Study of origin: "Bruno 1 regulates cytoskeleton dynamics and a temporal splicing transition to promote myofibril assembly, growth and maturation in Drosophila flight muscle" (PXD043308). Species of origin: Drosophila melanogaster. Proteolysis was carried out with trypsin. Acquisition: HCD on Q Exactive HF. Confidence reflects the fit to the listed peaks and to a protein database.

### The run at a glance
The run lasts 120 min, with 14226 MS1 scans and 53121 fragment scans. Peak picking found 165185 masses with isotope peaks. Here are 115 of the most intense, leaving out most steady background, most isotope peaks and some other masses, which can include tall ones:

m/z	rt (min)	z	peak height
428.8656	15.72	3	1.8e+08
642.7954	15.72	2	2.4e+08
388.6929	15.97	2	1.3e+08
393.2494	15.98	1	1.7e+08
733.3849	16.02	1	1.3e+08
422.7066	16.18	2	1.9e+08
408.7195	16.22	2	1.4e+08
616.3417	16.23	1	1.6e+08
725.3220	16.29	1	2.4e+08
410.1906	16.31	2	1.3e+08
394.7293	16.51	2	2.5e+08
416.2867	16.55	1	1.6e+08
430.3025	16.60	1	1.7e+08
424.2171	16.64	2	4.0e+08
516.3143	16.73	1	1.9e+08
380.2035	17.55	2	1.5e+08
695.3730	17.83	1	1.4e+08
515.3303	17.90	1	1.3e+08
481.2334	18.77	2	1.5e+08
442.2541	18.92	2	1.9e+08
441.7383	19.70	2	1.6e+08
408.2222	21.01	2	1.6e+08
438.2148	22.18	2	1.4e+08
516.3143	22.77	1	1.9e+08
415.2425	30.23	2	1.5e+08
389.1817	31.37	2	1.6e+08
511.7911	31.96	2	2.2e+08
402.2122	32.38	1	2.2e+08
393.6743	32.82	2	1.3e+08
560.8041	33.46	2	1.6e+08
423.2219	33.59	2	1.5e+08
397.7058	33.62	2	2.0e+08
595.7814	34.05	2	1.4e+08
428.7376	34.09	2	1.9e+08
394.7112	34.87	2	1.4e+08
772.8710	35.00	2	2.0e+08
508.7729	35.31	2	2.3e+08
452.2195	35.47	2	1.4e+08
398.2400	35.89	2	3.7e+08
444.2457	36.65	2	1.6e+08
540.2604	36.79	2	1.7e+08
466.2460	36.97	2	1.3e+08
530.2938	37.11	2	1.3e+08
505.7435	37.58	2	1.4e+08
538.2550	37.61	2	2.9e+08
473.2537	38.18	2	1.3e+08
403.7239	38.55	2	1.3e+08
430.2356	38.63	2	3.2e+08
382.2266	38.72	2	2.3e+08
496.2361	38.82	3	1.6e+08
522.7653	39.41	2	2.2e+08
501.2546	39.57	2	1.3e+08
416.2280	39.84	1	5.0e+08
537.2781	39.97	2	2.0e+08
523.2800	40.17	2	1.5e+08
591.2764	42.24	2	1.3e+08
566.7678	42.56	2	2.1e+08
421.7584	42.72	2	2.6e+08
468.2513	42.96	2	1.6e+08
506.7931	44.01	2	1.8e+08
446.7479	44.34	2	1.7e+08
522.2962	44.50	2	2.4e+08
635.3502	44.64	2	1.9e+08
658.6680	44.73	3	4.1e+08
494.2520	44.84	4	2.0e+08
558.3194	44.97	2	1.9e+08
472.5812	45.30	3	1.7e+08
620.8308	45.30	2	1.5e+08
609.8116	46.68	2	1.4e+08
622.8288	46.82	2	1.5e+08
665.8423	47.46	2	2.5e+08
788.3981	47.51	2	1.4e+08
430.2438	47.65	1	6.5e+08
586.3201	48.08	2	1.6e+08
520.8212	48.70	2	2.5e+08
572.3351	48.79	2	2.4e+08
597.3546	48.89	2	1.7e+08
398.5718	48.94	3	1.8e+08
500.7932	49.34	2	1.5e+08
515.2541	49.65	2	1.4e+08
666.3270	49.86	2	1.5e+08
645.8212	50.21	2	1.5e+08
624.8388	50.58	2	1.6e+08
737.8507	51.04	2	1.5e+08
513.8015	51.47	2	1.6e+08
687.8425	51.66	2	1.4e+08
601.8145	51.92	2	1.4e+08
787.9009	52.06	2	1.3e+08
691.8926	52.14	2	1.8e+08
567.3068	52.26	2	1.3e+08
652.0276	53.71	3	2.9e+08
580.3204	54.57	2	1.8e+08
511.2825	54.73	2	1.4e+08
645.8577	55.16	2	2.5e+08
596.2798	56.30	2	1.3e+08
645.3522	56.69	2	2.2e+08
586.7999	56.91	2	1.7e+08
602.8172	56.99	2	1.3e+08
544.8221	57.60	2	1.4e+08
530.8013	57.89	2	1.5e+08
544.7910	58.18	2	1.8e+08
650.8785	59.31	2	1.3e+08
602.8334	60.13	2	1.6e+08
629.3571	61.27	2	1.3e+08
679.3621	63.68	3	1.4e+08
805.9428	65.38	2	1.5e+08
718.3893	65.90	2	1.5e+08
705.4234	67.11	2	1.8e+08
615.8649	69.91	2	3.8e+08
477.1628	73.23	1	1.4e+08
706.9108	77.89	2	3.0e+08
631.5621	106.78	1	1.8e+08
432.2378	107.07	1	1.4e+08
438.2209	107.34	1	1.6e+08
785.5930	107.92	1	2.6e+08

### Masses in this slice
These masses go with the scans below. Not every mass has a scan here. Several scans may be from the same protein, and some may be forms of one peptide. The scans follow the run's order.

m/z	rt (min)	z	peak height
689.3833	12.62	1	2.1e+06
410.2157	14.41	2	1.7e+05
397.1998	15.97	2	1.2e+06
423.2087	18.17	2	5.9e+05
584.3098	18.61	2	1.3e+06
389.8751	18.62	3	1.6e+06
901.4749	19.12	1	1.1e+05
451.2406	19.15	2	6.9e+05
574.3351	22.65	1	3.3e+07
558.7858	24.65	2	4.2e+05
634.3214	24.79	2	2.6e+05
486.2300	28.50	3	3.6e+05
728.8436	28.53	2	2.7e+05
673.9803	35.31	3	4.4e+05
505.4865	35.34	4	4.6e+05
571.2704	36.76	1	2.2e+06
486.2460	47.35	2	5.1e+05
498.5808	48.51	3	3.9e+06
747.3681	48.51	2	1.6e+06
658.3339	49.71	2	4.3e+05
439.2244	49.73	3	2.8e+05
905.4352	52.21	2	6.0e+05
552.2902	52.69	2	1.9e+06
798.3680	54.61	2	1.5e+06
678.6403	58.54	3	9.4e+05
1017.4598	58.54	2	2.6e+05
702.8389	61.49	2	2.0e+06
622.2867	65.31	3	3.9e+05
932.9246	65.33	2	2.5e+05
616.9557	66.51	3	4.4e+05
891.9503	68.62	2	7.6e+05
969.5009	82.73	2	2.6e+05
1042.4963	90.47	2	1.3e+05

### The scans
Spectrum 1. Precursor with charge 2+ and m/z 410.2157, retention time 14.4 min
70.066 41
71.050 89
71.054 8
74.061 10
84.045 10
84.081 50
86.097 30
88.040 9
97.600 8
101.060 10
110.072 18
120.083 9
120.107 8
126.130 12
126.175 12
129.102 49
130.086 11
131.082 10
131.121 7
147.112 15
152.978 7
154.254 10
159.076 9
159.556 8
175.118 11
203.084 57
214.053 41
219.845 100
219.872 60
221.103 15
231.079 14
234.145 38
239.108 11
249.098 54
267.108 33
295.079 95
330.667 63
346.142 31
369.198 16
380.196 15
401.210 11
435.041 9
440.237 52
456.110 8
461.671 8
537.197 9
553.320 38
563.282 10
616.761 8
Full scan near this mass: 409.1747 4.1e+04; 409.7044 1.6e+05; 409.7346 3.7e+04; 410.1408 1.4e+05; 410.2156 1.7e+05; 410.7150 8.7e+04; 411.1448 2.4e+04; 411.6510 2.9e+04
Best match: EHLAHGR
Assignment confidence: very likely, 95%
Runners-up: n/a
Protein: Coenzyme Q8 (Coq8, Q9VYI6)
Labelled peaks:
70.066 41 unassigned
71.050 89 unassigned
71.054 8 unassigned
74.061 10 unassigned
84.045 10 imm. E-H2O
84.081 50 unassigned
86.097 30 imm. L/I
88.040 9 unassigned
97.600 8 unassigned
101.060 10 unassigned
110.072 18 imm. H
120.083 9 unassigned
120.107 8 unassigned
126.130 12 unassigned
126.175 12 unassigned
129.102 49 unassigned
130.086 11 unassigned
131.082 10 unassigned
131.121 7 unassigned
147.112 15 unassigned
152.978 7 unassigned
154.254 10 unassigned
159.076 9 unassigned
159.556 8 unassigned
175.118 11 y1
203.084 57 unassigned
214.053 41 unassigned
219.845 100 unassigned
219.872 60 unassigned
221.103 15 unassigned
231.079 14 unassigned
234.145 38 unassigned
239.108 11 unassigned
249.098 54 b2-H2O
267.108 33 b2
295.079 95 unassigned
330.667 63 unassigned
346.142 31 unassigned
369.198 16 y3
380.196 15 b3
401.210 11 precursor-H2O++
435.041 9 unassigned
440.237 52 y4
456.110 8 unassigned
461.671 8 unassigned
537.197 9 unassigned
553.320 38 y5
563.282 10 unassigned
616.761 8 unassigned

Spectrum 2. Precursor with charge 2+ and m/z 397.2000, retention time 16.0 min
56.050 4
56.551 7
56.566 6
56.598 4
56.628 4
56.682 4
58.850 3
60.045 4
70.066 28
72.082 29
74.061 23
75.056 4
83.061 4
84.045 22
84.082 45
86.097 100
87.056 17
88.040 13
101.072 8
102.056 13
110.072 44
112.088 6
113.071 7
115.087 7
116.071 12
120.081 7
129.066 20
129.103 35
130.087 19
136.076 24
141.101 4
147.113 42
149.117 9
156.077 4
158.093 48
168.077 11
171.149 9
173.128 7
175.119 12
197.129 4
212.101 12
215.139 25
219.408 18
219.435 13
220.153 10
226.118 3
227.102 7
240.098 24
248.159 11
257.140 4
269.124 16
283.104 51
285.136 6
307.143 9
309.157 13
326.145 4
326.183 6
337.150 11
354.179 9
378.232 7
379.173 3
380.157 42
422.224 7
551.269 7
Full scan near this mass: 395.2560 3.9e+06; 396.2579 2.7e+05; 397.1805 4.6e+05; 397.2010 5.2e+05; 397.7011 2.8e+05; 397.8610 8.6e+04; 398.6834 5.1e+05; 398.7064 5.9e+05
Best match: LEESSTK
Assignment confidence: very likely, 95%
Runners-up: n/a
Protein: Laminin subunit gamma-1 (LanB2, P15215)
Labelled peaks:
56.050 4 unassigned
56.551 7 unassigned
56.566 6 unassigned
56.598 4 unassigned
56.628 4 unassigned
56.682 4 unassigned
58.850 3 unassigned
60.045 4 imm. S
70.066 28 unassigned
72.082 29 unassigned
74.061 23 imm. T
75.056 4 unassigned
83.061 4 unassigned
84.045 22 imm. E-H2O
84.082 45 imm. K-NH3
86.097 100 imm. L/I
87.056 17 unassigned
88.040 13 unassigned
101.072 8 unassigned
102.056 13 imm. E
110.072 44 unassigned
112.088 6 unassigned
113.071 7 unassigned
115.087 7 unassigned
116.071 12 unassigned
120.081 7 unassigned
129.066 20 unassigned
129.103 35 y1-H2O
130.087 19 y1-NH3
136.076 24 unassigned
141.101 4 unassigned
147.113 42 y1
149.117 9 unassigned
156.077 4 unassigned
158.093 48 unassigned
168.077 11 unassigned
171.149 9 unassigned
173.128 7 unassigned
175.119 12 unassigned
197.129 4 unassigned
212.101 12 unassigned
215.139 25 a2
219.408 18 unassigned
219.435 13 unassigned
220.153 10 unassigned
226.118 3 unassigned
227.102 7 unassigned
240.098 24 unassigned
248.159 11 y2
257.140 4 unassigned
269.124 16 unassigned
283.104 51 unassigned
285.136 6 unassigned
307.143 9 unassigned
309.157 13 unassigned
326.145 4 unassigned
326.183 6 unassigned
337.150 11 unassigned
354.179 9 unassigned
378.232 7 unassigned
379.173 3 unassigned
380.157 42 unassigned
422.224 7 y4
551.269 7 y5

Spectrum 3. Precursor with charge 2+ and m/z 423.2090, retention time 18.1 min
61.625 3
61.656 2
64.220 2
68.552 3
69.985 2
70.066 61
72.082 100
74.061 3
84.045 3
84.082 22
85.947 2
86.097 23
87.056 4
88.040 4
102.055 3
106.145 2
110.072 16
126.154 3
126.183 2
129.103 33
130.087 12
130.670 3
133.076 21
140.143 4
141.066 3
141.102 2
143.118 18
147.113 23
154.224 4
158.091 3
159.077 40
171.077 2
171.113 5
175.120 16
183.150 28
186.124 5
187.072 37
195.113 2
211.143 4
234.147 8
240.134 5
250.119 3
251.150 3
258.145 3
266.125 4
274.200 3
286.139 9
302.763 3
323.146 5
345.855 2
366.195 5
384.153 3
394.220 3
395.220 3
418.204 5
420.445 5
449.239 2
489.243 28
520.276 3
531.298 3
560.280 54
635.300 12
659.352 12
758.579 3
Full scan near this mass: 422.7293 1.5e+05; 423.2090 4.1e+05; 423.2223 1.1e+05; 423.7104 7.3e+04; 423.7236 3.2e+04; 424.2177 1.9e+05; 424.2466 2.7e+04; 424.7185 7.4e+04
Best match: DAVAANER
Assignment confidence: near certain, 99%
Runners-up: n/a
Protein: Laminin subunit gamma-1 (LanB2, P15215)
Labelled peaks:
61.625 3 unassigned
61.656 2 unassigned
64.220 2 unassigned
68.552 3 unassigned
69.985 2 unassigned
70.066 61 unassigned
72.082 100 imm. V
74.061 3 unassigned
84.045 3 imm. E-H2O
84.082 22 unassigned
85.947 2 unassigned
86.097 23 unassigned
87.056 4 imm. N
88.040 4 a1
102.055 3 imm. E
106.145 2 unassigned
110.072 16 unassigned
126.154 3 unassigned
126.183 2 unassigned
129.103 33 unassigned
130.087 12 unassigned
130.670 3 unassigned
133.076 21 unassigned
140.143 4 unassigned
141.066 3 unassigned
141.102 2 unassigned
143.118 18 int(AV-CO)
147.113 23 unassigned
154.224 4 unassigned
158.091 3 y1-NH3
159.077 40 a2
171.077 2 unassigned
171.113 5 int(AV)
175.120 16 y1
183.150 28 unassigned
186.124 5 unassigned
187.072 37 b2
195.113 2 unassigned
211.143 4 unassigned
234.147 8 unassigned
240.134 5 unassigned
250.119 3 unassigned
251.150 3 unassigned
258.145 3 a3
266.125 4 unassigned
274.200 3 unassigned
286.139 9 b3
302.763 3 unassigned
323.146 5 unassigned
345.855 2 unassigned
366.195 5 unassigned
384.153 3 unassigned
394.220 3 unassigned
395.220 3 unassigned
418.204 5 y3
420.445 5 unassigned
449.239 2 unassigned
489.243 28 y4
520.276 3 unassigned
531.298 3 unassigned
560.280 54 y5
635.300 12 unassigned
659.352 12 y6
758.579 3 unassigned

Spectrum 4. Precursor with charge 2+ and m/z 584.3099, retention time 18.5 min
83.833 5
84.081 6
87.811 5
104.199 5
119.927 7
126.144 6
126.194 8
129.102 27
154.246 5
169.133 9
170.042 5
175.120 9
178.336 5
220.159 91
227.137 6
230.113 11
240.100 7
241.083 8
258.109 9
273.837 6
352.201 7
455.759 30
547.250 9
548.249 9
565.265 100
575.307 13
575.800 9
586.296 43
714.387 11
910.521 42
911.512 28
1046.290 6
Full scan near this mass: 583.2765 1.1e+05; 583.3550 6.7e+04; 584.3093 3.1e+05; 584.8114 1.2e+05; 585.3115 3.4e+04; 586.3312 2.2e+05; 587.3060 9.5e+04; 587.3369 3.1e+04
Best match: QEPVKPQEGR
Assignment confidence: very likely, 90%
Runners-up: n/a
Protein: Ras-like GTP-binding protein Rho1 (Rho1, P48148)
Labelled peaks:
83.833 5 unassigned
84.081 6 imm. K-NH3
87.811 5 unassigned
104.199 5 unassigned
119.927 7 unassigned
126.144 6 unassigned
126.194 8 unassigned
129.102 27 unassigned
154.246 5 unassigned
169.133 9 unassigned
170.042 5 unassigned
175.120 9 y1
178.336 5 unassigned
220.159 91 unassigned
227.137 6 unassigned
230.113 11 a2
240.100 7 b2-H2O
241.083 8 b2-NH3
258.109 9 b2
273.837 6 unassigned
352.201 7 unassigned
455.759 30 y8++
547.250 9 unassigned
548.249 9 unassigned
565.265 100 unassigned
575.307 13 precursor-H2O++
575.800 9 precursor-NH3++
586.296 43 y5
714.387 11 y6
910.521 42 y8
911.512 28 unassigned
1046.290 6 unassigned

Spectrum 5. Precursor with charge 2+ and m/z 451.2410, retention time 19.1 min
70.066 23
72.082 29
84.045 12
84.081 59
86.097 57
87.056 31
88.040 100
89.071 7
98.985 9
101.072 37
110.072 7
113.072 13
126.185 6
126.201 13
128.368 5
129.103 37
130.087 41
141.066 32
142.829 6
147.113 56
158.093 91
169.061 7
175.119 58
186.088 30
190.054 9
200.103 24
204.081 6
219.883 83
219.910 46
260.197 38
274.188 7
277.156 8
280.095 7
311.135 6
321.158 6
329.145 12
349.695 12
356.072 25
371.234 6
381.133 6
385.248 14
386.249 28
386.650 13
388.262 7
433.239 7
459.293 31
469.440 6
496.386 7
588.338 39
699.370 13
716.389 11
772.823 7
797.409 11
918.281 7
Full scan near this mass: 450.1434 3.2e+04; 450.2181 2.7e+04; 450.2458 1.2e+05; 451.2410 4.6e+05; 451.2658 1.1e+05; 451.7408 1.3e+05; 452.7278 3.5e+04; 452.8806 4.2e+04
Best match: NAQEAQLK
Assignment confidence: near certain, 99%
Runners-up: n/a
Protein: Laminin subunit gamma-1 (LanB2, P15215)
Labelled peaks:
70.066 23 unassigned
72.082 29 unassigned
84.045 12 imm. E-H2O
84.081 59 imm. K-NH3
86.097 57 imm. L/I
87.056 31 a1
88.040 100 unassigned
89.071 7 unassigned
98.985 9 unassigned
101.072 37 imm. Q
110.072 7 unassigned
113.072 13 unassigned
126.185 6 unassigned
126.201 13 unassigned
128.368 5 unassigned
129.103 37 y1-H2O
130.087 41 y1-NH3
141.066 32 unassigned
142.829 6 unassigned
147.113 56 y1
158.093 91 a2
169.061 7 b2-NH3
175.119 58 unassigned
186.088 30 b2
190.054 9 unassigned
200.103 24 unassigned
204.081 6 unassigned
219.883 83 unassigned
219.910 46 unassigned
260.197 38 y2
274.188 7 unassigned
277.156 8 unassigned
280.095 7 unassigned
311.135 6 int(AQE-H2O)
321.158 6 unassigned
329.145 12 int(AQE)
349.695 12 y6-H2O++
356.072 25 unassigned
371.234 6 y3-NH3
381.133 6 unassigned
385.248 14 unassigned
386.249 28 unassigned
386.650 13 unassigned
388.262 7 y3
433.239 7 unassigned
459.293 31 y4
469.440 6 unassigned
496.386 7 unassigned
588.338 39 y5
699.370 13 y6-NH3
716.389 11 y6
772.823 7 unassigned
797.409 11 unassigned
918.281 7 unassigned

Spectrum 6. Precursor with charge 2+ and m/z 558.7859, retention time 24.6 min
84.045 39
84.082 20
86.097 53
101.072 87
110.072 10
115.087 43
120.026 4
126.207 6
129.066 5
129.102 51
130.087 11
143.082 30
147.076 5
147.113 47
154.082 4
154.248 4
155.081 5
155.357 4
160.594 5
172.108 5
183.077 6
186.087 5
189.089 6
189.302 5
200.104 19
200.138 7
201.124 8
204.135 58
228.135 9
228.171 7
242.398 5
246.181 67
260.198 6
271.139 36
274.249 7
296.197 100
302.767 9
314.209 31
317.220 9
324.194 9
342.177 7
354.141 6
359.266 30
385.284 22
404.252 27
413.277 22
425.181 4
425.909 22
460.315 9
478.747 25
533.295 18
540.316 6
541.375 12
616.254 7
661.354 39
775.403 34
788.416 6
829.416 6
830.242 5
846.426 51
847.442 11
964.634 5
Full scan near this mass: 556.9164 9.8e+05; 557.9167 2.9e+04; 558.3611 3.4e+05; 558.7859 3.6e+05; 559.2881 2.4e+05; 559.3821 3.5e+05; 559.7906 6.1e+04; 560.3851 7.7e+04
Best match: AAQANGAESIGK
Assignment confidence: near certain, 99%
Runners-up: n/a
Protein: Tyrosine-protein phosphatase non-receptor type 61F (Ptp61F, Q9W0G1)
Labelled peaks:
84.045 39 imm. E-H2O
84.082 20 imm. K-NH3
86.097 53 imm. L/I
101.072 87 imm. Q
110.072 10 unassigned
115.087 43 a2
120.026 4 unassigned
126.207 6 unassigned
129.066 5 int(GA)
129.102 51 y1-H2O
130.087 11 y1-NH3
143.082 30 b2
147.076 5 unassigned
147.113 47 y1
154.082 4 unassigned
154.248 4 unassigned
155.081 5 unassigned
155.357 4 unassigned
160.594 5 unassigned
172.108 5 int(AQ-CO)
183.077 6 unassigned
186.087 5 int(AN)
189.089 6 unassigned
189.302 5 unassigned
200.104 19 int(AQ)
200.138 7 unassigned
201.124 8 int(SI)
204.135 58 y2
228.135 9 unassigned
228.171 7 unassigned
242.398 5 unassigned
246.181 67 unassigned
260.198 6 unassigned
271.139 36 b3
274.249 7 unassigned
296.197 100 unassigned
302.767 9 unassigned
314.209 31 unassigned
317.220 9 y3
324.194 9 unassigned
342.177 7 b4
354.141 6 unassigned
359.266 30 unassigned
385.284 22 unassigned
404.252 27 y4
413.277 22 unassigned
425.181 4 unassigned
425.909 22 unassigned
460.315 9 unassigned
478.747 25 y10-H2O++
533.295 18 y5
540.316 6 unassigned
541.375 12 unassigned
616.254 7 unassigned
661.354 39 y7
775.403 34 y8
788.416 6 unassigned
829.416 6 y9-NH3
830.242 5 unassigned
846.426 51 y9
847.442 11 unassigned
964.634 5 unassigned

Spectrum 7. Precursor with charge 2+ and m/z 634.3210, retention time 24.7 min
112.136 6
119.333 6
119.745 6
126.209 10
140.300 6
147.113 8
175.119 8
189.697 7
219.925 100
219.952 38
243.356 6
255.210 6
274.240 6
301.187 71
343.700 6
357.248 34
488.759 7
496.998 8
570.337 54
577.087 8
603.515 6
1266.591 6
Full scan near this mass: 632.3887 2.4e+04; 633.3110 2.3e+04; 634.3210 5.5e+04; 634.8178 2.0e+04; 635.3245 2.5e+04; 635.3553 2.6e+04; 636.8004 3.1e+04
Best match: unidentified

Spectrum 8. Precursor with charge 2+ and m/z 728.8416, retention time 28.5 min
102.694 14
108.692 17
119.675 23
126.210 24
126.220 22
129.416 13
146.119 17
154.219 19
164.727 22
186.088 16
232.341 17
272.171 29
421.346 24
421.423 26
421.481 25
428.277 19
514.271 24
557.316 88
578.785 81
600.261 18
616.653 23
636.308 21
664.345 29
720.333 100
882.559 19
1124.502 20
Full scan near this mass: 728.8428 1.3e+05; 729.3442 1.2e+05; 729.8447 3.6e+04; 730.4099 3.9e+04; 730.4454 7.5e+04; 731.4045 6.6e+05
Best match: NADEAVQGDERPR
Assignment confidence: near certain, 99%
Runners-up: n/a
Protein: GH08043p (Dmel\CG3223, Q9VHX2)
Labelled peaks:
102.694 14 unassigned
108.692 17 unassigned
119.675 23 unassigned
126.210 24 unassigned
126.220 22 unassigned
129.416 13 unassigned
146.119 17 unassigned
154.219 19 unassigned
164.727 22 unassigned
186.088 16 b2
232.341 17 unassigned
272.171 29 y2
421.346 24 unassigned
421.423 26 unassigned
421.481 25 unassigned
428.277 19 y3
514.271 24 y9++
557.316 88 y4
578.785 81 y10++
600.261 18 b6
616.653 23 unassigned
636.308 21 y11++
664.345 29 unassigned
720.333 100 precursor-NH3++
882.559 19 unassigned
1124.502 20 unassigned

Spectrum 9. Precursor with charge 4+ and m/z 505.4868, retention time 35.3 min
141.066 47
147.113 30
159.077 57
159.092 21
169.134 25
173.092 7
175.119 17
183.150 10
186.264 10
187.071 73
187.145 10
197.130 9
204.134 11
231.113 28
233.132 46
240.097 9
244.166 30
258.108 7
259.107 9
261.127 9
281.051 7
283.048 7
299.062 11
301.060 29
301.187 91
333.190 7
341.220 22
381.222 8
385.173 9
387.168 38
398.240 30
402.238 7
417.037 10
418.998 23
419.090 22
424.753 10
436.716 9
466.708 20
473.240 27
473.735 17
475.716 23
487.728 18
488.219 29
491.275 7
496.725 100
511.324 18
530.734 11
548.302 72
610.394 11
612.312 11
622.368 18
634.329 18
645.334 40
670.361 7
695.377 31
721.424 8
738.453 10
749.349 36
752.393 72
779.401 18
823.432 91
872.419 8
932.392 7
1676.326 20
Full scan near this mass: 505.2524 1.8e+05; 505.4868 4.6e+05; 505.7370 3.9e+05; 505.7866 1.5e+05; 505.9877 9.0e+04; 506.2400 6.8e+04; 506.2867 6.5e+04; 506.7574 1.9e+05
Best match: LHEHHDYQWQPSQSAR
Assignment confidence: very likely, 90%
Runners-up: n/a
Protein: Laminin subunit gamma-1 (LanB2, P15215)
Labelled peaks:
141.066 47 unassigned
147.113 30 unassigned
159.077 57 unassigned
159.092 21 imm. W
169.134 25 unassigned
173.092 7 b4+++
175.119 17 y1
183.150 10 unassigned
186.264 10 unassigned
187.071 73 unassigned
187.145 10 unassigned
197.130 9 unassigned
204.134 11 unassigned
231.113 28 unassigned
233.132 46 unassigned
240.097 9 unassigned
244.166 30 unassigned
258.108 7 unassigned
259.107 9 unassigned
261.127 9 unassigned
281.051 7 unassigned
283.048 7 unassigned
299.062 11 unassigned
301.060 29 unassigned
301.187 91 unassigned
333.190 7 y3
341.220 22 unassigned
381.222 8 unassigned
385.173 9 b6++
387.168 38 unassigned
398.240 30 unassigned
402.238 7 unassigned
417.037 10 unassigned
418.998 23 unassigned
419.090 22 unassigned
424.753 10 unassigned
436.716 9 unassigned
466.708 20 b7++
473.240 27 unassigned
473.735 17 unassigned
475.716 23 unassigned
487.728 18 unassigned
488.219 29 unassigned
491.275 7 unassigned
496.725 100 unassigned
511.324 18 unassigned
530.734 11 b8++
548.302 72 unassigned
610.394 11 unassigned
612.312 11 unassigned
622.368 18 unassigned
634.329 18 unassigned
645.334 40 y6
670.361 7 unassigned
695.377 31 unassigned
721.424 8 unassigned
738.453 10 unassigned
749.349 36 unassigned
752.393 72 unassigned
779.401 18 unassigned
823.432 91 unassigned
872.419 8 unassigned
932.392 7 b7
1676.326 20 unassigned
Looks chimeric with: SGQQVLGPPK [z=2] - y1 147.113, y2 244.166, y3 341.220, y4 398.240, y5 511.324, y6 610.394, y7 738.453

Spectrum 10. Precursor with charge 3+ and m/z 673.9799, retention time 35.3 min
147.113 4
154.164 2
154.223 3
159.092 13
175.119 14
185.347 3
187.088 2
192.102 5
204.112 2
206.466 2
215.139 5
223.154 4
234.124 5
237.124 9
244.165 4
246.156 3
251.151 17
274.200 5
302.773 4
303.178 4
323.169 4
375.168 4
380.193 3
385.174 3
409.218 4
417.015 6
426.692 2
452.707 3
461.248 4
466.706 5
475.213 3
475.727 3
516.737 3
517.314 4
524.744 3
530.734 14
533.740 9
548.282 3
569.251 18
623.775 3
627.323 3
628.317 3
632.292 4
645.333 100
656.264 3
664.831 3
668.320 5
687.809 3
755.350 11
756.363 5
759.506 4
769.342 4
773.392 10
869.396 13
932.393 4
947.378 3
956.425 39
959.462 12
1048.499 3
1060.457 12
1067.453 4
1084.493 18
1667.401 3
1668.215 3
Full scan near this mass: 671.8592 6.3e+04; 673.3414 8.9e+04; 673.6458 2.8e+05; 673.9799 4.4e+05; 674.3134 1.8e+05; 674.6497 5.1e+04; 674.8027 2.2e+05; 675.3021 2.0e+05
Best match: LHEHHDYQWQPSQSAR as its M+1 isotope
Assignment confidence: near certain, 99%
Runners-up: n/a
Protein: Laminin subunit gamma-1 (LanB2, P15215)
Labelled peaks:
147.113 4 unassigned
154.164 2 unassigned
154.223 3 unassigned
159.092 13 imm. W
175.119 14 y1
185.347 3 unassigned
187.088 2 unassigned
192.102 5 unassigned
204.112 2 unassigned
206.466 2 unassigned
215.139 5 unassigned
223.154 4 a2
234.124 5 unassigned
237.124 9 unassigned
244.165 4 unassigned
246.156 3 y2
251.151 17 b2
274.200 5 unassigned
302.773 4 unassigned
303.178 4 unassigned
323.169 4 y6++
375.168 4 unassigned
380.193 3 b3
385.174 3 b6++
409.218 4 unassigned
417.015 6 unassigned
426.692 2 unassigned
452.707 3 unassigned
461.248 4 y4
466.706 5 b7++
475.213 3 unassigned
475.727 3 unassigned
516.737 3 unassigned
517.314 4 unassigned
524.744 3 unassigned
530.734 14 b8++
533.740 9 unassigned
548.282 3 y5
569.251 18 unassigned
623.775 3 b9++
627.323 3 y6-H2O
628.317 3 y6-NH3
632.292 4 unassigned
645.333 100 y6
656.264 3 unassigned
664.831 3 unassigned
668.320 5 unassigned
687.809 3 b10++
755.350 11 unassigned
756.363 5 y7-NH3
759.506 4 unassigned
769.342 4 b6
773.392 10 y7
869.396 13 unassigned
932.393 4 b7
947.378 3 unassigned
956.425 39 unassigned
959.462 12 y8
1048.499 3 unassigned
1060.457 12 b8
1067.453 4 unassigned
1084.493 18 unassigned
1667.401 3 unassigned
1668.215 3 unassigned

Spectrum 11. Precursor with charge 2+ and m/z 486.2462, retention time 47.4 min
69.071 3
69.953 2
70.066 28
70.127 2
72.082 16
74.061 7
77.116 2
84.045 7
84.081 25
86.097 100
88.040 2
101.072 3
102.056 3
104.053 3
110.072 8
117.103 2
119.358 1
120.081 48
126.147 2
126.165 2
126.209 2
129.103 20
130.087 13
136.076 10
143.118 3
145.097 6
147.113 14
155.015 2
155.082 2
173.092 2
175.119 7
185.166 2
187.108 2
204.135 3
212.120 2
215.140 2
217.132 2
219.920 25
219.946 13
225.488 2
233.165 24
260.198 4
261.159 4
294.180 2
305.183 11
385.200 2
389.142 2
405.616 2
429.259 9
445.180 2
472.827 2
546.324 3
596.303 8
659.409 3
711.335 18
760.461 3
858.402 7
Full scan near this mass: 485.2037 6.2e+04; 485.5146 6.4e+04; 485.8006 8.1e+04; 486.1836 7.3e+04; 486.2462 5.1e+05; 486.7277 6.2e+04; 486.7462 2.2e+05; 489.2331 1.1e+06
Best match: IFDGSFTGK
Assignment confidence: near certain, 99%
Runners-up: n/a
Protein: Ribosome biogenesis protein BRX1 homolog (CG11583, Q9VZE6)
Labelled peaks:
69.071 3 unassigned
69.953 2 unassigned
70.066 28 unassigned
70.127 2 unassigned
72.082 16 unassigned
74.061 7 imm. T
77.116 2 unassigned
84.045 7 unassigned
84.081 25 imm. K-NH3
86.097 100 imm. L/I
88.040 2 imm. D
101.072 3 unassigned
102.056 3 unassigned
104.053 3 unassigned
110.072 8 unassigned
117.103 2 unassigned
119.358 1 unassigned
120.081 48 imm. F
126.147 2 unassigned
126.165 2 unassigned
126.209 2 unassigned
129.103 20 y1-H2O
130.087 13 y1-NH3
136.076 10 unassigned
143.118 3 unassigned
145.097 6 unassigned
147.113 14 y1
155.015 2 unassigned
155.082 2 unassigned
173.092 2 unassigned
175.119 7 unassigned
185.166 2 unassigned
187.108 2 y2-NH3
204.135 3 y2
212.120 2 unassigned
215.140 2 unassigned
217.132 2 unassigned
219.920 25 unassigned
219.946 13 unassigned
225.488 2 unassigned
233.165 24 a2
260.198 4 unassigned
261.159 4 b2
294.180 2 unassigned
305.183 11 y3
385.200 2 unassigned
389.142 2 unassigned
405.616 2 unassigned
429.259 9 unassigned
445.180 2 unassigned
472.827 2 unassigned
546.324 3 unassigned
596.303 8 y6
659.409 3 unassigned
711.335 18 y7
760.461 3 unassigned
858.402 7 y8

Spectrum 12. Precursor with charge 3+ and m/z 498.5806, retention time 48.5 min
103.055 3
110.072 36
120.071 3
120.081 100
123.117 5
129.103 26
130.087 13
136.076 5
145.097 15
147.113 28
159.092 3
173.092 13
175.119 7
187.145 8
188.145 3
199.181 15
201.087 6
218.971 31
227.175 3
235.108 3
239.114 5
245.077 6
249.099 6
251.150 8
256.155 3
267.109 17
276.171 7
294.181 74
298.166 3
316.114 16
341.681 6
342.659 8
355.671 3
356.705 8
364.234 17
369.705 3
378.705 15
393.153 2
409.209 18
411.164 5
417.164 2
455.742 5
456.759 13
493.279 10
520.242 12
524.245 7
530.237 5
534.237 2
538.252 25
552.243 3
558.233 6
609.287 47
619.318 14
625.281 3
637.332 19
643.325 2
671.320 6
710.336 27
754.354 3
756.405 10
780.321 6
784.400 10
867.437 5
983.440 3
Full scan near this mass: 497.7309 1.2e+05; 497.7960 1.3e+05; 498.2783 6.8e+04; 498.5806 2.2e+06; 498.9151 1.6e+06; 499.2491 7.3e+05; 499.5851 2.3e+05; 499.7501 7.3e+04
Best match: IIHESGFTAEDFK
Assignment confidence: near certain, 99%
Runners-up: n/a
Protein: G protein alpha o subunit (Galphao, P16378)
Labelled peaks:
103.055 3 unassigned
110.072 36 imm. H
120.071 3 unassigned
120.081 100 imm. F
123.117 5 unassigned
129.103 26 y1-H2O
130.087 13 y1-NH3
136.076 5 unassigned
145.097 15 int(TA-CO)
147.113 28 y1
159.092 3 unassigned
173.092 13 int(TA)
175.119 7 unassigned
187.145 8 unassigned
188.145 3 unassigned
199.181 15 a2
201.087 6 int(AE)
218.971 31 unassigned
227.175 3 b2
235.108 3 unassigned
239.114 5 int(HE-CO)
245.077 6 int(ED)
249.099 6 int(HE-H2O)
251.150 8 int(IH)
256.155 3 unassigned
267.109 17 int(HE)
276.171 7 y2-H2O
294.181 74 y2
298.166 3 unassigned
316.114 16 int(AED)
341.681 6 unassigned
342.659 8 unassigned
355.671 3 y6++
356.705 8 unassigned
364.234 17 b3
369.705 3 unassigned
378.705 15 unassigned
393.153 2 unassigned
409.209 18 y3
411.164 5 int(HESG)
417.164 2 int(TAED)
455.742 5 unassigned
456.759 13 unassigned
493.279 10 b4
520.242 12 y4-H2O
524.245 7 unassigned
530.237 5 unassigned
534.237 2 unassigned
538.252 25 y4
552.243 3 unassigned
558.233 6 unassigned
609.287 47 y5
619.318 14 b6-H2O
625.281 3 y11-H2O++
637.332 19 b6
643.325 2 unassigned
671.320 6 unassigned
710.336 27 y6
754.354 3 unassigned
756.405 10 a7
780.321 6 unassigned
784.400 10 b7
867.437 5 b8-H2O
983.440 3 y9-H2O

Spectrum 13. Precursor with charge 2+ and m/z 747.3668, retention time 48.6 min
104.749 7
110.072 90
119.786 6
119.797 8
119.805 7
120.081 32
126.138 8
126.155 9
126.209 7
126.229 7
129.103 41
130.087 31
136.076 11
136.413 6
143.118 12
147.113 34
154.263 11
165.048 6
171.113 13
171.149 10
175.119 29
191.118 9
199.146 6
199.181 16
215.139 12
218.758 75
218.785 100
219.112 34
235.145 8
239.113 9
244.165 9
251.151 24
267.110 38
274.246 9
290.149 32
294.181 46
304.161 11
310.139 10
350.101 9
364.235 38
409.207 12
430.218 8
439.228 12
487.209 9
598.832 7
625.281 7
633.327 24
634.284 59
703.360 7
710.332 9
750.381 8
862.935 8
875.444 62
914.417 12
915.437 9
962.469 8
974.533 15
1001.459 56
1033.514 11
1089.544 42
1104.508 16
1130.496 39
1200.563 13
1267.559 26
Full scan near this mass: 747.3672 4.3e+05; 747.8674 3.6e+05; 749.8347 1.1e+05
The same neutral mass as scan 12, in a different charge state and at about the same time. Recurring here: scan 12's b3, y1, y2, y3 and y6.
Best match: IIHESGFTAEDFK
Assignment confidence: near certain, 99%
Runners-up: n/a
Protein: G protein alpha o subunit (Galphao, P16378)
Labelled peaks:
104.749 7 unassigned
110.072 90 imm. H
119.786 6 unassigned
119.797 8 unassigned
119.805 7 unassigned
120.081 32 imm. F
126.138 8 unassigned
126.155 9 unassigned
126.209 7 unassigned
126.229 7 unassigned
129.103 41 y1-H2O
130.087 31 y1-NH3
136.076 11 unassigned
136.413 6 unassigned
143.118 12 unassigned
147.113 34 y1
154.263 11 unassigned
165.048 6 unassigned
171.113 13 unassigned
171.149 10 unassigned
175.119 29 unassigned
191.118 9 unassigned
199.146 6 unassigned
199.181 16 a2
215.139 12 unassigned
218.758 75 unassigned
218.785 100 unassigned
219.112 34 unassigned
235.145 8 unassigned
239.113 9 unassigned
244.165 9 unassigned
251.151 24 unassigned
267.110 38 unassigned
274.246 9 unassigned
290.149 32 unassigned
294.181 46 y2
304.161 11 unassigned
310.139 10 unassigned
350.101 9 unassigned
364.235 38 b3
409.207 12 y3
430.218 8 unassigned
439.228 12 unassigned
487.209 9 unassigned
598.832 7 unassigned
625.281 7 y11-H2O++
633.327 24 unassigned
634.284 59 y11++
703.360 7 unassigned
710.332 9 y6
750.381 8 unassigned
862.935 8 unassigned
875.444 62 unassigned
914.417 12 y8
915.437 9 unassigned
962.469 8 unassigned
974.533 15 unassigned
1001.459 56 y9
1033.514 11 unassigned
1089.544 42 unassigned
1104.508 16 unassigned
1130.496 39 y10
1200.563 13 b11
1267.559 26 y11

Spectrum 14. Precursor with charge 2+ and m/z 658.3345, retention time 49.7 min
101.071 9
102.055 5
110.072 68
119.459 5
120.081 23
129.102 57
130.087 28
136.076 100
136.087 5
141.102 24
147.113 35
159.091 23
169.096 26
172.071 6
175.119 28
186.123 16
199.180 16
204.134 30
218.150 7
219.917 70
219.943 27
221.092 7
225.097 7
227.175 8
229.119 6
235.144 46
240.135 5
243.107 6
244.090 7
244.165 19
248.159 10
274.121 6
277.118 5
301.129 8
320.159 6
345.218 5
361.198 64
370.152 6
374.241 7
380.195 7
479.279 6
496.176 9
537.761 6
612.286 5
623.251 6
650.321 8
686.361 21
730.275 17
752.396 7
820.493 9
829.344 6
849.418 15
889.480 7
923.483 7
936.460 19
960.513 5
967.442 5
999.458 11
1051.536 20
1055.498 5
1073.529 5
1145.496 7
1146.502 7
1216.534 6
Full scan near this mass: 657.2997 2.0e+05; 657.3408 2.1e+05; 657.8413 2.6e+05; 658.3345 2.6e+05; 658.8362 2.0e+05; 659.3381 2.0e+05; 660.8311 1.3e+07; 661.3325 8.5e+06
Best match: DQDHYAVLGLGK
Assignment confidence: near certain, 99%
Runners-up: n/a
Protein: LD23875p (Dmel\CG10565, Q9VP77)
Labelled peaks:
101.071 9 imm. Q
102.055 5 unassigned
110.072 68 imm. H
119.459 5 unassigned
120.081 23 unassigned
129.102 57 y1-H2O
130.087 28 y1-NH3
136.076 100 imm. Y
136.087 5 unassigned
141.102 24 unassigned
147.113 35 y1
159.091 23 unassigned
169.096 26 unassigned
172.071 6 unassigned
175.119 28 unassigned
186.123 16 y2-H2O
199.180 16 unassigned
204.134 30 y2
218.150 7 unassigned
219.917 70 unassigned
219.943 27 unassigned
221.092 7 unassigned
225.097 7 unassigned
227.175 8 unassigned
229.119 6 unassigned
235.144 46 unassigned
240.135 5 unassigned
243.107 6 unassigned
244.090 7 b2
244.165 19 unassigned
248.159 10 unassigned
274.121 6 unassigned
277.118 5 unassigned
301.129 8 unassigned
320.159 6 unassigned
345.218 5 unassigned
361.198 64 unassigned
370.152 6 unassigned
374.241 7 y4
380.195 7 unassigned
479.279 6 y9++
496.176 9 b4
537.761 6 unassigned
612.286 5 unassigned
623.251 6 unassigned
650.321 8 unassigned
686.361 21 unassigned
730.275 17 b6
752.396 7 unassigned
820.493 9 y8
829.344 6 b7
849.418 15 unassigned
889.480 7 unassigned
923.483 7 unassigned
936.460 19 unassigned
960.513 5 unassigned
967.442 5 unassigned
999.458 11 b9
1051.536 20 unassigned
1055.498 5 unassigned
1073.529 5 unassigned
1145.496 7 unassigned
1146.502 7 unassigned
1216.534 6 unassigned

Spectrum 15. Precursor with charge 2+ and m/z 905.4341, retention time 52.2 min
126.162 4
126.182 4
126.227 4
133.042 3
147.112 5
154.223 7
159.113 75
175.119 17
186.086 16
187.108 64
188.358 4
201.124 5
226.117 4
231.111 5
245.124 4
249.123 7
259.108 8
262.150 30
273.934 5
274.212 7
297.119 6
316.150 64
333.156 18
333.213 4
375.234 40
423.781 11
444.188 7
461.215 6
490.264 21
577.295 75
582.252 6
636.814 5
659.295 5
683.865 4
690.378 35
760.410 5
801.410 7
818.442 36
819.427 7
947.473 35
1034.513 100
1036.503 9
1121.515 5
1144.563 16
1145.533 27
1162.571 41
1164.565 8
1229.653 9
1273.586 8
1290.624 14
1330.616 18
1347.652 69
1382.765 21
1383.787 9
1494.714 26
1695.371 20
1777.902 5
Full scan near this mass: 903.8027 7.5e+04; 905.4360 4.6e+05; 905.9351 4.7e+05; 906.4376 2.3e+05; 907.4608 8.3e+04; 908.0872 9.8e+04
Best match: SVEFGQQSEQISDISR
Assignment confidence: near certain, 99%
Runners-up: n/a
Protein: Laminin subunit gamma-1 (LanB2, P15215)
Labelled peaks:
126.162 4 unassigned
126.182 4 unassigned
126.227 4 unassigned
133.042 3 unassigned
147.112 5 unassigned
154.223 7 unassigned
159.113 75 a2
175.119 17 y1
186.086 16 int(GQ)
187.108 64 b2
188.358 4 unassigned
201.124 5 int(IS)
226.117 4 unassigned
231.111 5 unassigned
245.124 4 y2-NH3
249.123 7 unassigned
259.108 8 unassigned
262.150 30 y2
273.934 5 unassigned
274.212 7 unassigned
297.119 6 unassigned
316.150 64 b3
333.156 18 int(FGQ)
333.213 4 unassigned
375.234 40 y3
423.781 11 unassigned
444.188 7 unassigned
461.215 6 int(FGQQ)
490.264 21 y4
577.295 75 y5
582.252 6 unassigned
636.814 5 y11-H2O++
659.295 5 unassigned
683.865 4 unassigned
690.378 35 y6
760.410 5 unassigned
801.410 7 y7-NH3
818.442 36 y7
819.427 7 unassigned
947.473 35 y8
1034.513 100 y9
1036.503 9 unassigned
1121.515 5 unassigned
1144.563 16 y10-H2O
1145.533 27 y10-NH3
1162.571 41 y10
1164.565 8 unassigned
1229.653 9 unassigned
1273.586 8 unassigned
1290.624 14 y11
1330.616 18 y12-NH3
1347.652 69 y12
1382.765 21 unassigned
1383.787 9 unassigned
1494.714 26 y13
1695.371 20 unassigned
1777.902 5 unassigned

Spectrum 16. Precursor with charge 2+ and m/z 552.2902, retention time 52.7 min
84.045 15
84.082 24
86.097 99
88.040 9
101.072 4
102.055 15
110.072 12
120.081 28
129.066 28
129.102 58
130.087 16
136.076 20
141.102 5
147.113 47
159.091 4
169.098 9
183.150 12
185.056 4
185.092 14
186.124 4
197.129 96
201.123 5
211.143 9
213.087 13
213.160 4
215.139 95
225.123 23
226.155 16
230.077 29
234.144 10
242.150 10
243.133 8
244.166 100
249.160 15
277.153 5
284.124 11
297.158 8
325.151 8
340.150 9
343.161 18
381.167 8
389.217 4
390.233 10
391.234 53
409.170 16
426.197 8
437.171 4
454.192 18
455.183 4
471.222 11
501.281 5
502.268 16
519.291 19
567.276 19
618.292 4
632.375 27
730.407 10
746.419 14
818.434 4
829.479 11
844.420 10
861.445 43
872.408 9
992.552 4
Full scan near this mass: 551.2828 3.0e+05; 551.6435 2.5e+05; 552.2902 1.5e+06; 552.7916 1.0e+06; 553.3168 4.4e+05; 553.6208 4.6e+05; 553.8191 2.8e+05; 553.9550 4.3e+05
Best match: EIDNLQFPK
Assignment confidence: near certain, 99%
Runners-up: n/a
Protein: ER membrane protein complex subunit 7 (EMC7, A1ZA83)
Labelled peaks:
84.045 15 imm. E-H2O
84.082 24 imm. K-NH3
86.097 99 imm. L/I
88.040 9 imm. D
101.072 4 imm. Q
102.055 15 a1
110.072 12 unassigned
120.081 28 imm. F
129.066 28 unassigned
129.102 58 y1-H2O
130.087 16 y1-NH3
136.076 20 unassigned
141.102 5 unassigned
147.113 47 y1
159.091 4 unassigned
169.098 9 unassigned
183.150 12 unassigned
185.056 4 unassigned
185.092 14 unassigned
186.124 4 unassigned
197.129 96 unassigned
201.123 5 unassigned
211.143 9 unassigned
213.087 13 unassigned
213.160 4 unassigned
215.139 95 a2
225.123 23 b2-H2O
226.155 16 y2-H2O
230.077 29 int(DN)
234.144 10 unassigned
242.150 10 int(LQ)
243.133 8 b2
244.166 100 y2
249.160 15 unassigned
277.153 5 unassigned
284.124 11 unassigned
297.158 8 unassigned
325.151 8 unassigned
340.150 9 b3-H2O
343.161 18 int(IDN)
381.167 8 unassigned
389.217 4 int(LQF)
390.233 10 unassigned
391.234 53 y3
409.170 16 unassigned
426.197 8 unassigned
437.171 4 unassigned
454.192 18 b4-H2O
455.183 4 unassigned
471.222 11 int(DNLQ)
501.281 5 y4-H2O
502.268 16 y4-NH3
519.291 19 y4
567.276 19 b5-H2O
618.292 4 unassigned
632.375 27 y5
730.407 10 unassigned
746.419 14 y6
818.434 4 unassigned
829.479 11 unassigned
844.420 10 y7-NH3
861.445 43 y7
872.408 9 unassigned
992.552 4 unassigned

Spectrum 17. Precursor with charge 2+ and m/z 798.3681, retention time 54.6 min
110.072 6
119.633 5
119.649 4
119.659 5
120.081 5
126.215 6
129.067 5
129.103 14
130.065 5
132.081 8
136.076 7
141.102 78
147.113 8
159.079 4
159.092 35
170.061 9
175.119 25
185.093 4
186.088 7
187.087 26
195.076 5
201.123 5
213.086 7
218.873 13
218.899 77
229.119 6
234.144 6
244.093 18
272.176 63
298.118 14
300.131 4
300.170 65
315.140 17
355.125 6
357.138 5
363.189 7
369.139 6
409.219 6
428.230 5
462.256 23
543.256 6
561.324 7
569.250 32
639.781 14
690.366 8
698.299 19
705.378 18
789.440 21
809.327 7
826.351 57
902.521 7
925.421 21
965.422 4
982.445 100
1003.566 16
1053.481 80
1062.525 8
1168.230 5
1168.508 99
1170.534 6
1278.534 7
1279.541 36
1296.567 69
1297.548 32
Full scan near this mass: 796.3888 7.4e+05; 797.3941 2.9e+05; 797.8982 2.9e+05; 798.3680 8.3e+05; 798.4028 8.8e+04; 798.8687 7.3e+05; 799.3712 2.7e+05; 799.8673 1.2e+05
Best match: LWQDAGVQEC[+57.0215]FSR
Assignment confidence: near certain, 99%
Runners-up: n/a
Protein: G protein alpha o subunit (Galphao, P16378)
Labelled peaks:
110.072 6 unassigned
119.633 5 unassigned
119.649 4 unassigned
119.659 5 unassigned
120.081 5 imm. F
126.215 6 unassigned
129.067 5 int(AG)
129.103 14 unassigned
130.065 5 unassigned
132.081 8 unassigned
136.076 7 unassigned
141.102 78 unassigned
147.113 8 unassigned
159.079 4 unassigned
159.092 35 imm. W
170.061 9 unassigned
175.119 25 y1
185.093 4 unassigned
186.088 7 unassigned
187.087 26 unassigned
195.076 5 unassigned
201.123 5 unassigned
213.086 7 unassigned
218.873 13 unassigned
218.899 77 unassigned
229.119 6 unassigned
234.144 6 unassigned
244.093 18 int(QD)
272.176 63 a2
298.118 14 unassigned
300.131 4 unassigned
300.170 65 b2
315.140 17 unassigned
355.125 6 unassigned
357.138 5 unassigned
363.189 7 unassigned
369.139 6 unassigned
409.219 6 y3
428.230 5 b3
462.256 23 unassigned
543.256 6 b4
561.324 7 unassigned
569.250 32 y4
639.781 14 y11-H2O++
690.366 8 unassigned
698.299 19 y5
705.378 18 unassigned
789.440 21 unassigned
809.327 7 y6-NH3
826.351 57 y6
902.521 7 unassigned
925.421 21 y7
965.422 4 y8-NH3
982.445 100 y8
1003.566 16 unassigned
1053.481 80 y9
1062.525 8 unassigned
1168.230 5 unassigned
1168.508 99 y10
1170.534 6 unassigned
1278.534 7 unassigned
1279.541 36 y11-NH3
1296.567 69 y11
1297.548 32 unassigned
Looks chimeric with: ETSSGETIVEVDLSK [z=2] - y1 147.113, y2 234.144, y4 462.256, y5 561.324, y6 690.366, y7 789.440, y8 902.521, y9 1003.566

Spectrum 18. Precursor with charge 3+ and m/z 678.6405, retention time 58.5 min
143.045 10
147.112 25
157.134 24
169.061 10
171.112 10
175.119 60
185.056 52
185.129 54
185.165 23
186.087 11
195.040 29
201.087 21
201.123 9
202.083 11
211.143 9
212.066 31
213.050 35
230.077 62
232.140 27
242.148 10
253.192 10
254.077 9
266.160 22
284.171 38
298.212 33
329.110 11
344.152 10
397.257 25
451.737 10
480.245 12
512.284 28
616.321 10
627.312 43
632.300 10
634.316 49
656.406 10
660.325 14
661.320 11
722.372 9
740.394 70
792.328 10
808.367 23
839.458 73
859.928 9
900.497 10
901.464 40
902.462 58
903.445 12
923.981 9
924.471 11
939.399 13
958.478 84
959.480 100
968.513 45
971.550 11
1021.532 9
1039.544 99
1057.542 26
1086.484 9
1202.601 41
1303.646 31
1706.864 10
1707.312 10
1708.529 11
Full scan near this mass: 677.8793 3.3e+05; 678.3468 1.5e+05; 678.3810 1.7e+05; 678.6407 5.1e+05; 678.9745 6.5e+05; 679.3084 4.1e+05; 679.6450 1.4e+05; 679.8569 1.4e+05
Best match: DNSGDGGQTYAEVIDDLHK
Assignment confidence: near certain, 99%
Runners-up: n/a
Protein: Laminin subunit gamma-1 (LanB2, P15215)
Labelled peaks:
143.045 10 unassigned
147.112 25 y1
157.134 24 unassigned
169.061 10 unassigned
171.112 10 unassigned
175.119 60 unassigned
185.056 52 unassigned
185.129 54 unassigned
185.165 23 unassigned
186.087 11 unassigned
195.040 29 unassigned
201.087 21 unassigned
201.123 9 unassigned
202.083 11 a2
211.143 9 unassigned
212.066 31 b2-H2O
213.050 35 b2-NH3
230.077 62 b2
232.140 27 unassigned
242.148 10 unassigned
253.192 10 unassigned
254.077 9 unassigned
266.160 22 y2-H2O
284.171 38 y2
298.212 33 unassigned
329.110 11 unassigned
344.152 10 unassigned
397.257 25 y3
451.737 10 unassigned
480.245 12 unassigned
512.284 28 y4
616.321 10 unassigned
627.312 43 y5
632.300 10 unassigned
634.316 49 unassigned
656.406 10 unassigned
660.325 14 unassigned
661.320 11 unassigned
722.372 9 y6-H2O
740.394 70 y6
792.328 10 unassigned
808.367 23 unassigned
839.458 73 y7
859.928 9 unassigned
900.497 10 unassigned
901.464 40 unassigned
902.462 58 unassigned
903.445 12 unassigned
923.981 9 unassigned
924.471 11 unassigned
939.399 13 unassigned
958.478 84 unassigned
959.480 100 unassigned
968.513 45 y8
971.550 11 unassigned
1021.532 9 y9-H2O
1039.544 99 y9
1057.542 26 unassigned
1086.484 9 unassigned
1202.601 41 y10
1303.646 31 y11
1706.864 10 unassigned
1707.312 10 unassigned
1708.529 11 unassigned

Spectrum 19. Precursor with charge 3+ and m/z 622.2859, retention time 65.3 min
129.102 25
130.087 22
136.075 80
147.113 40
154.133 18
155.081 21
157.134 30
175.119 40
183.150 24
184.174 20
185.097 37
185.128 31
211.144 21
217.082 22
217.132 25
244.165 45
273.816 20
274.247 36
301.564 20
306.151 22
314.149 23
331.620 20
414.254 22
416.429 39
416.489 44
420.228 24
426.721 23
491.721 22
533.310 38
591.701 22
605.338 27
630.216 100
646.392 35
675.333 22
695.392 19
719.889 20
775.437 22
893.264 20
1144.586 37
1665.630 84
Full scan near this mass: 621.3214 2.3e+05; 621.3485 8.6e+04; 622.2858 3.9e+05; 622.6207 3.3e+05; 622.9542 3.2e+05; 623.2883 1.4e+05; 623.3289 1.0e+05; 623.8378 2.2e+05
Best match: M[+15.9949]HDTEPFSEELLAAMK
Assignment confidence: very likely, 90%
Runners-up: n/a
Protein: G protein alpha o subunit (Galphao, P16378)
Labelled peaks:
129.102 25 y1-H2O
130.087 22 y1-NH3
136.075 80 unassigned
147.113 40 y1
154.133 18 unassigned
155.081 21 unassigned
157.134 30 unassigned
175.119 40 unassigned
183.150 24 unassigned
184.174 20 unassigned
185.097 37 unassigned
185.128 31 unassigned
211.144 21 unassigned
217.082 22 unassigned
217.132 25 unassigned
244.165 45 unassigned
273.816 20 unassigned
274.247 36 unassigned
301.564 20 unassigned
306.151 22 unassigned
314.149 23 unassigned
331.620 20 unassigned
414.254 22 unassigned
416.429 39 unassigned
416.489 44 unassigned
420.228 24 y4
426.721 23 unassigned
491.721 22 unassigned
533.310 38 y5
591.701 22 unassigned
605.338 27 unassigned
630.216 100 b5
646.392 35 y6
675.333 22 unassigned
695.392 19 unassigned
719.889 20 unassigned
775.437 22 y7
893.264 20 unassigned
1144.586 37 unassigned
1665.630 84 unassigned

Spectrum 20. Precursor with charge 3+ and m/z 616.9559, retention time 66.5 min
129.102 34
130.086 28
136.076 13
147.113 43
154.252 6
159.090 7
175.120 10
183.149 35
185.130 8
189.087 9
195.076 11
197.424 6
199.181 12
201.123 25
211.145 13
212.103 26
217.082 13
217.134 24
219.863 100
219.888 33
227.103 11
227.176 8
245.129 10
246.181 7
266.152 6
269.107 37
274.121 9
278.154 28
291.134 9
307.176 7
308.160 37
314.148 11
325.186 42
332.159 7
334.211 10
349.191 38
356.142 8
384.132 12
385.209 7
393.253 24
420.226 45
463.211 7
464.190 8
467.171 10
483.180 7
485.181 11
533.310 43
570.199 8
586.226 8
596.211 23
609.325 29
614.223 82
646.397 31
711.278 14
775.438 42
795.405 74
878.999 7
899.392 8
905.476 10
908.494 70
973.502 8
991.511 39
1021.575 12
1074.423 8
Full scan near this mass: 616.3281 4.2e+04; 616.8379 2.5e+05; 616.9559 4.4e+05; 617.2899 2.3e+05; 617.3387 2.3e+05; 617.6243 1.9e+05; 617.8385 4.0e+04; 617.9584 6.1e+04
Compared with scan 19, this peptide measures about 15.99 Da lighter. Recurring here: that scan's y1, y4, y5, y6 and y7. Moved by the same mass: that scan's b5 to 614.223.
Best match: MHDTEPFSEELLAAMK
Assignment confidence: near certain, 99%
Runners-up: n/a
Protein: G protein alpha o subunit (Galphao, P16378)
Labelled peaks:
129.102 34 y1-H2O
130.086 28 y1-NH3
136.076 13 unassigned
147.113 43 y1
154.252 6 unassigned
159.090 7 unassigned
175.120 10 unassigned
183.149 35 unassigned
185.130 8 int(LA)
189.087 9 int(DT-CO)
195.076 11 unassigned
197.424 6 unassigned
199.181 12 int(LL-CO)
201.123 25 unassigned
211.145 13 unassigned
212.103 26 unassigned
217.082 13 int(DT)
217.134 24 int(PF-CO)
219.863 100 unassigned
219.888 33 unassigned
227.103 11 int(EP)
227.176 8 int(LL)
245.129 10 int(PF)
246.181 7 unassigned
266.152 6 unassigned
269.107 37 b2
274.121 9 int(AAM)
278.154 28 y2
291.134 9 unassigned
307.176 7 unassigned
308.160 37 unassigned
314.148 11 int(PFS-H2O)
325.186 42 unassigned
332.159 7 int(PFS)
334.211 10 unassigned
349.191 38 y3
356.142 8 b6++
384.132 12 b3
385.209 7 unassigned
393.253 24 unassigned
420.226 45 y4
463.211 7 unassigned
464.190 8 b8-H2O++
467.171 10 b4-H2O
483.180 7 int(HDTE)
485.181 11 b4
533.310 43 y5
570.199 8 unassigned
586.226 8 a5
596.211 23 b5-H2O
609.325 29 unassigned
614.223 82 b5
646.397 31 y6
711.278 14 b6
775.438 42 y7
795.405 74 unassigned
878.999 7 unassigned
899.392 8 unassigned
905.476 10 unassigned
908.494 70 unassigned
973.502 8 y9-H2O
991.511 39 y9
1021.575 12 unassigned
1074.423 8 b9
Looks chimeric with: NPIIWSEFVK [z=2] - b2 212.103, y2 246.181, b3 325.186, y5 609.325, y6 795.405, y8 1021.575

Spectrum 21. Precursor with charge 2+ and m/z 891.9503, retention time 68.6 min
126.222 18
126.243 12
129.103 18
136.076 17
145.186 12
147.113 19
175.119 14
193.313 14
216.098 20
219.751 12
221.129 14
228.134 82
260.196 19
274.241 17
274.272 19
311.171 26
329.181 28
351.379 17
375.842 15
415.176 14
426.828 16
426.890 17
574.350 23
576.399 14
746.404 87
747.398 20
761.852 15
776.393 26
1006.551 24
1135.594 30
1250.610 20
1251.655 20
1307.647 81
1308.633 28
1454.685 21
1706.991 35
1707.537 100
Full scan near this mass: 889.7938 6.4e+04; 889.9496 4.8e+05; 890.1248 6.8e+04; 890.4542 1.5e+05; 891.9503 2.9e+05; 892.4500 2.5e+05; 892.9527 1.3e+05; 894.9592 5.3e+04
Best match: LNTFGDELFGDSQVLK
Assignment confidence: near certain, 99%
Runners-up: n/a
Protein: Laminin subunit gamma-1 (LanB2, P15215)
Labelled peaks:
126.222 18 unassigned
126.243 12 unassigned
129.103 18 y1-H2O
136.076 17 unassigned
145.186 12 unassigned
147.113 19 y1
175.119 14 unassigned
193.313 14 unassigned
216.098 20 int(NT)
219.751 12 unassigned
221.129 14 unassigned
228.134 82 b2
260.196 19 y2
274.241 17 unassigned
274.272 19 unassigned
311.171 26 b3-H2O
329.181 28 b3
351.379 17 unassigned
375.842 15 unassigned
415.176 14 unassigned
426.828 16 unassigned
426.890 17 unassigned
574.350 23 y5
576.399 14 unassigned
746.404 87 y7
747.398 20 unassigned
761.852 15 unassigned
776.393 26 unassigned
1006.551 24 y9
1135.594 30 y10
1250.610 20 y11
1251.655 20 unassigned
1307.647 81 y12
1308.633 28 unassigned
1454.685 21 unassigned
1706.991 35 unassigned
1707.537 100 unassigned

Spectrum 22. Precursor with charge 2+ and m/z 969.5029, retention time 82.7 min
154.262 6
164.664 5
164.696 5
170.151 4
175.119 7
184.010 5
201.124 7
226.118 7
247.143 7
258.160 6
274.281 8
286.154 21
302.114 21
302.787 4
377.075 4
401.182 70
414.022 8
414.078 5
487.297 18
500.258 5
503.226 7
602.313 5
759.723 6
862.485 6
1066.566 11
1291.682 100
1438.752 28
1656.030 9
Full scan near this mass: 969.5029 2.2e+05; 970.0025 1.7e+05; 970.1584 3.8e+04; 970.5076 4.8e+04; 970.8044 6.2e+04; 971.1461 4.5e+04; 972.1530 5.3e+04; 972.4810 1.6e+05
Best match: VWDVFPQGFFIDNVVR
Assignment confidence: near certain, 99%
Runners-up: n/a
Protein: Coenzyme Q8 (Coq8, Q9VYI6)
Labelled peaks:
154.262 6 unassigned
164.664 5 unassigned
164.696 5 unassigned
170.151 4 unassigned
175.119 7 y1
184.010 5 unassigned
201.124 7 unassigned
226.118 7 int(PQ)
247.143 7 int(VF)
258.160 6 a2
274.281 8 unassigned
286.154 21 b2
302.114 21 int(WD)
302.787 4 unassigned
377.075 4 unassigned
401.182 70 b3
414.022 8 unassigned
414.078 5 unassigned
487.297 18 y4
500.258 5 b4
503.226 7 unassigned
602.313 5 unassigned
759.723 6 unassigned
862.485 6 y7
1066.566 11 y9
1291.682 100 y11
1438.752 28 y12
1656.030 9 unassigned

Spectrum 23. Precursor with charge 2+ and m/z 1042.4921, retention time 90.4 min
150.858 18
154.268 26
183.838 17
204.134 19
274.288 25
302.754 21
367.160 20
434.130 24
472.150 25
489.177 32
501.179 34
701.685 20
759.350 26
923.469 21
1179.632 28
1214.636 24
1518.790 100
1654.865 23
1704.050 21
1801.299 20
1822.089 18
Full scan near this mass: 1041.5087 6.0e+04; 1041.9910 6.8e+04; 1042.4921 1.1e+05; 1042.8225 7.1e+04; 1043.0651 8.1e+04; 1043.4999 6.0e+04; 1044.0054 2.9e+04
Best match: M[+15.9949]GNDMPEISEMLTSLLTGK as its M+1 isotope
Assignment confidence: toss-up, 55%
Runners-up: MGNDM[+15.9949]PEISEMLTSLLTGK as its M+1 isotope [long shot, 5%]
Protein: ER membrane protein complex subunit 7 (EMC7, A1ZA83), if the peptide is right
Labelled peaks, assuming the first:
150.858 18 unassigned
154.268 26 unassigned
183.838 17 unassigned
204.134 19 y2
274.288 25 unassigned
302.754 21 unassigned
367.160 20 unassigned
434.130 24 b4
472.150 25 unassigned
489.177 32 unassigned
501.179 34 b5-CH4SO
701.685 20 unassigned
759.350 26 unassigned
923.469 21 unassigned
1179.632 28 y11
1214.636 24 unassigned
1518.790 100 y14
1654.865 23 unassigned
1704.050 21 unassigned
1801.299 20 unassigned
1822.089 18 unassigned

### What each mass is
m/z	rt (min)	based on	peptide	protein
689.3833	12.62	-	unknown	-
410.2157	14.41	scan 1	EHLAHGR	Coq8
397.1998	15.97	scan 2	LEESSTK	LanB2
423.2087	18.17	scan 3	DAVAANER	LanB2
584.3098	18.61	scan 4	QEPVKPQEGR	Rho1
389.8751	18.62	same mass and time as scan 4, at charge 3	QEPVKPQEGR	Rho1
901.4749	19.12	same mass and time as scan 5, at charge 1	NAQEAQLK	LanB2
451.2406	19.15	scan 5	NAQEAQLK	LanB2
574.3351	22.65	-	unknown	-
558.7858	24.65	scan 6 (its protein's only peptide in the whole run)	AAQANGAESIGK	Ptp61F (rests on one peptide)
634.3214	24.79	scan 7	unknown	-
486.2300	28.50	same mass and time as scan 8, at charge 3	NADEAVQGDERPR	GH08043p (Q9VHX2)
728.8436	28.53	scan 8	NADEAVQGDERPR	GH08043p (Q9VHX2)
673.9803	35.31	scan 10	LHEHHDYQWQPSQSAR as its M+1 isotope	LanB2
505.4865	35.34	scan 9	LHEHHDYQWQPSQSAR	LanB2
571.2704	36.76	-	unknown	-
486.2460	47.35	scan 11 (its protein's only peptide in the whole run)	IFDGSFTGK	CG11583 (rests on one peptide)
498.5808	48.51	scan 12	IIHESGFTAEDFK	Galphao
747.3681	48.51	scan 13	IIHESGFTAEDFK	Galphao
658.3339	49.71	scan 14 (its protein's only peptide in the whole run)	DQDHYAVLGLGK	LD23875p (Q9VP77) (rests on one peptide)
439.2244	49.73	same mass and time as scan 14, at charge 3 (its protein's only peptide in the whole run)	DQDHYAVLGLGK	LD23875p (Q9VP77) (rests on one peptide)
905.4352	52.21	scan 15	SVEFGQQSEQISDISR	LanB2
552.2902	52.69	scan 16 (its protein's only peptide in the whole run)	EIDNLQFPK	EMC7 (rests on one peptide)
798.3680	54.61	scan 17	LWQDAGVQEC[+57.0215]FSR	Galphao
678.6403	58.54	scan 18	DNSGDGGQTYAEVIDDLHK	LanB2
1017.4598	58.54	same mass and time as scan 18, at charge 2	DNSGDGGQTYAEVIDDLHK	LanB2
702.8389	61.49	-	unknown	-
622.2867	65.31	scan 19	M[+15.9949]HDTEPFSEELLAAMK	Galphao
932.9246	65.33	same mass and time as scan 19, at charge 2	M[+15.9949]HDTEPFSEELLAAMK	Galphao
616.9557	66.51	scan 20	MHDTEPFSEELLAAMK	Galphao
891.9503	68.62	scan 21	LNTFGDELFGDSQVLK	LanB2
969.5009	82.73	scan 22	VWDVFPQGFFIDNVVR	Coq8
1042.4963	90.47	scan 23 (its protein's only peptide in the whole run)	M[+15.9949]GNDMPEISEMLTSLLTGK as its M+1 isotope (uncertain)	EMC7, if the peptide is right (rests on one peptide)

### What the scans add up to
- Scans 1 and 22: 2 peptides of Coenzyme Q8 (Coq8, Q9VYI6). These scans cover residues 25-31 and 399-414 of its 661 residues.
- Scans 2, 3, 5, 9, 10, 15, 18 and 21: 7 peptides of Laminin subunit gamma-1 (LanB2, P15215). These scans cover residues 269-284, 646-661, 1109-1127, 1193-1208, 1315-1322, 1455-1462 and 1509-1515 of its 1639 residues.
- Scans 12, 13, 17, 19 and 20: 3 peptides of G protein alpha o subunit (Galphao, P16378). These scans cover residues 55-67, 114-129 and 131-143 of its 354 residues.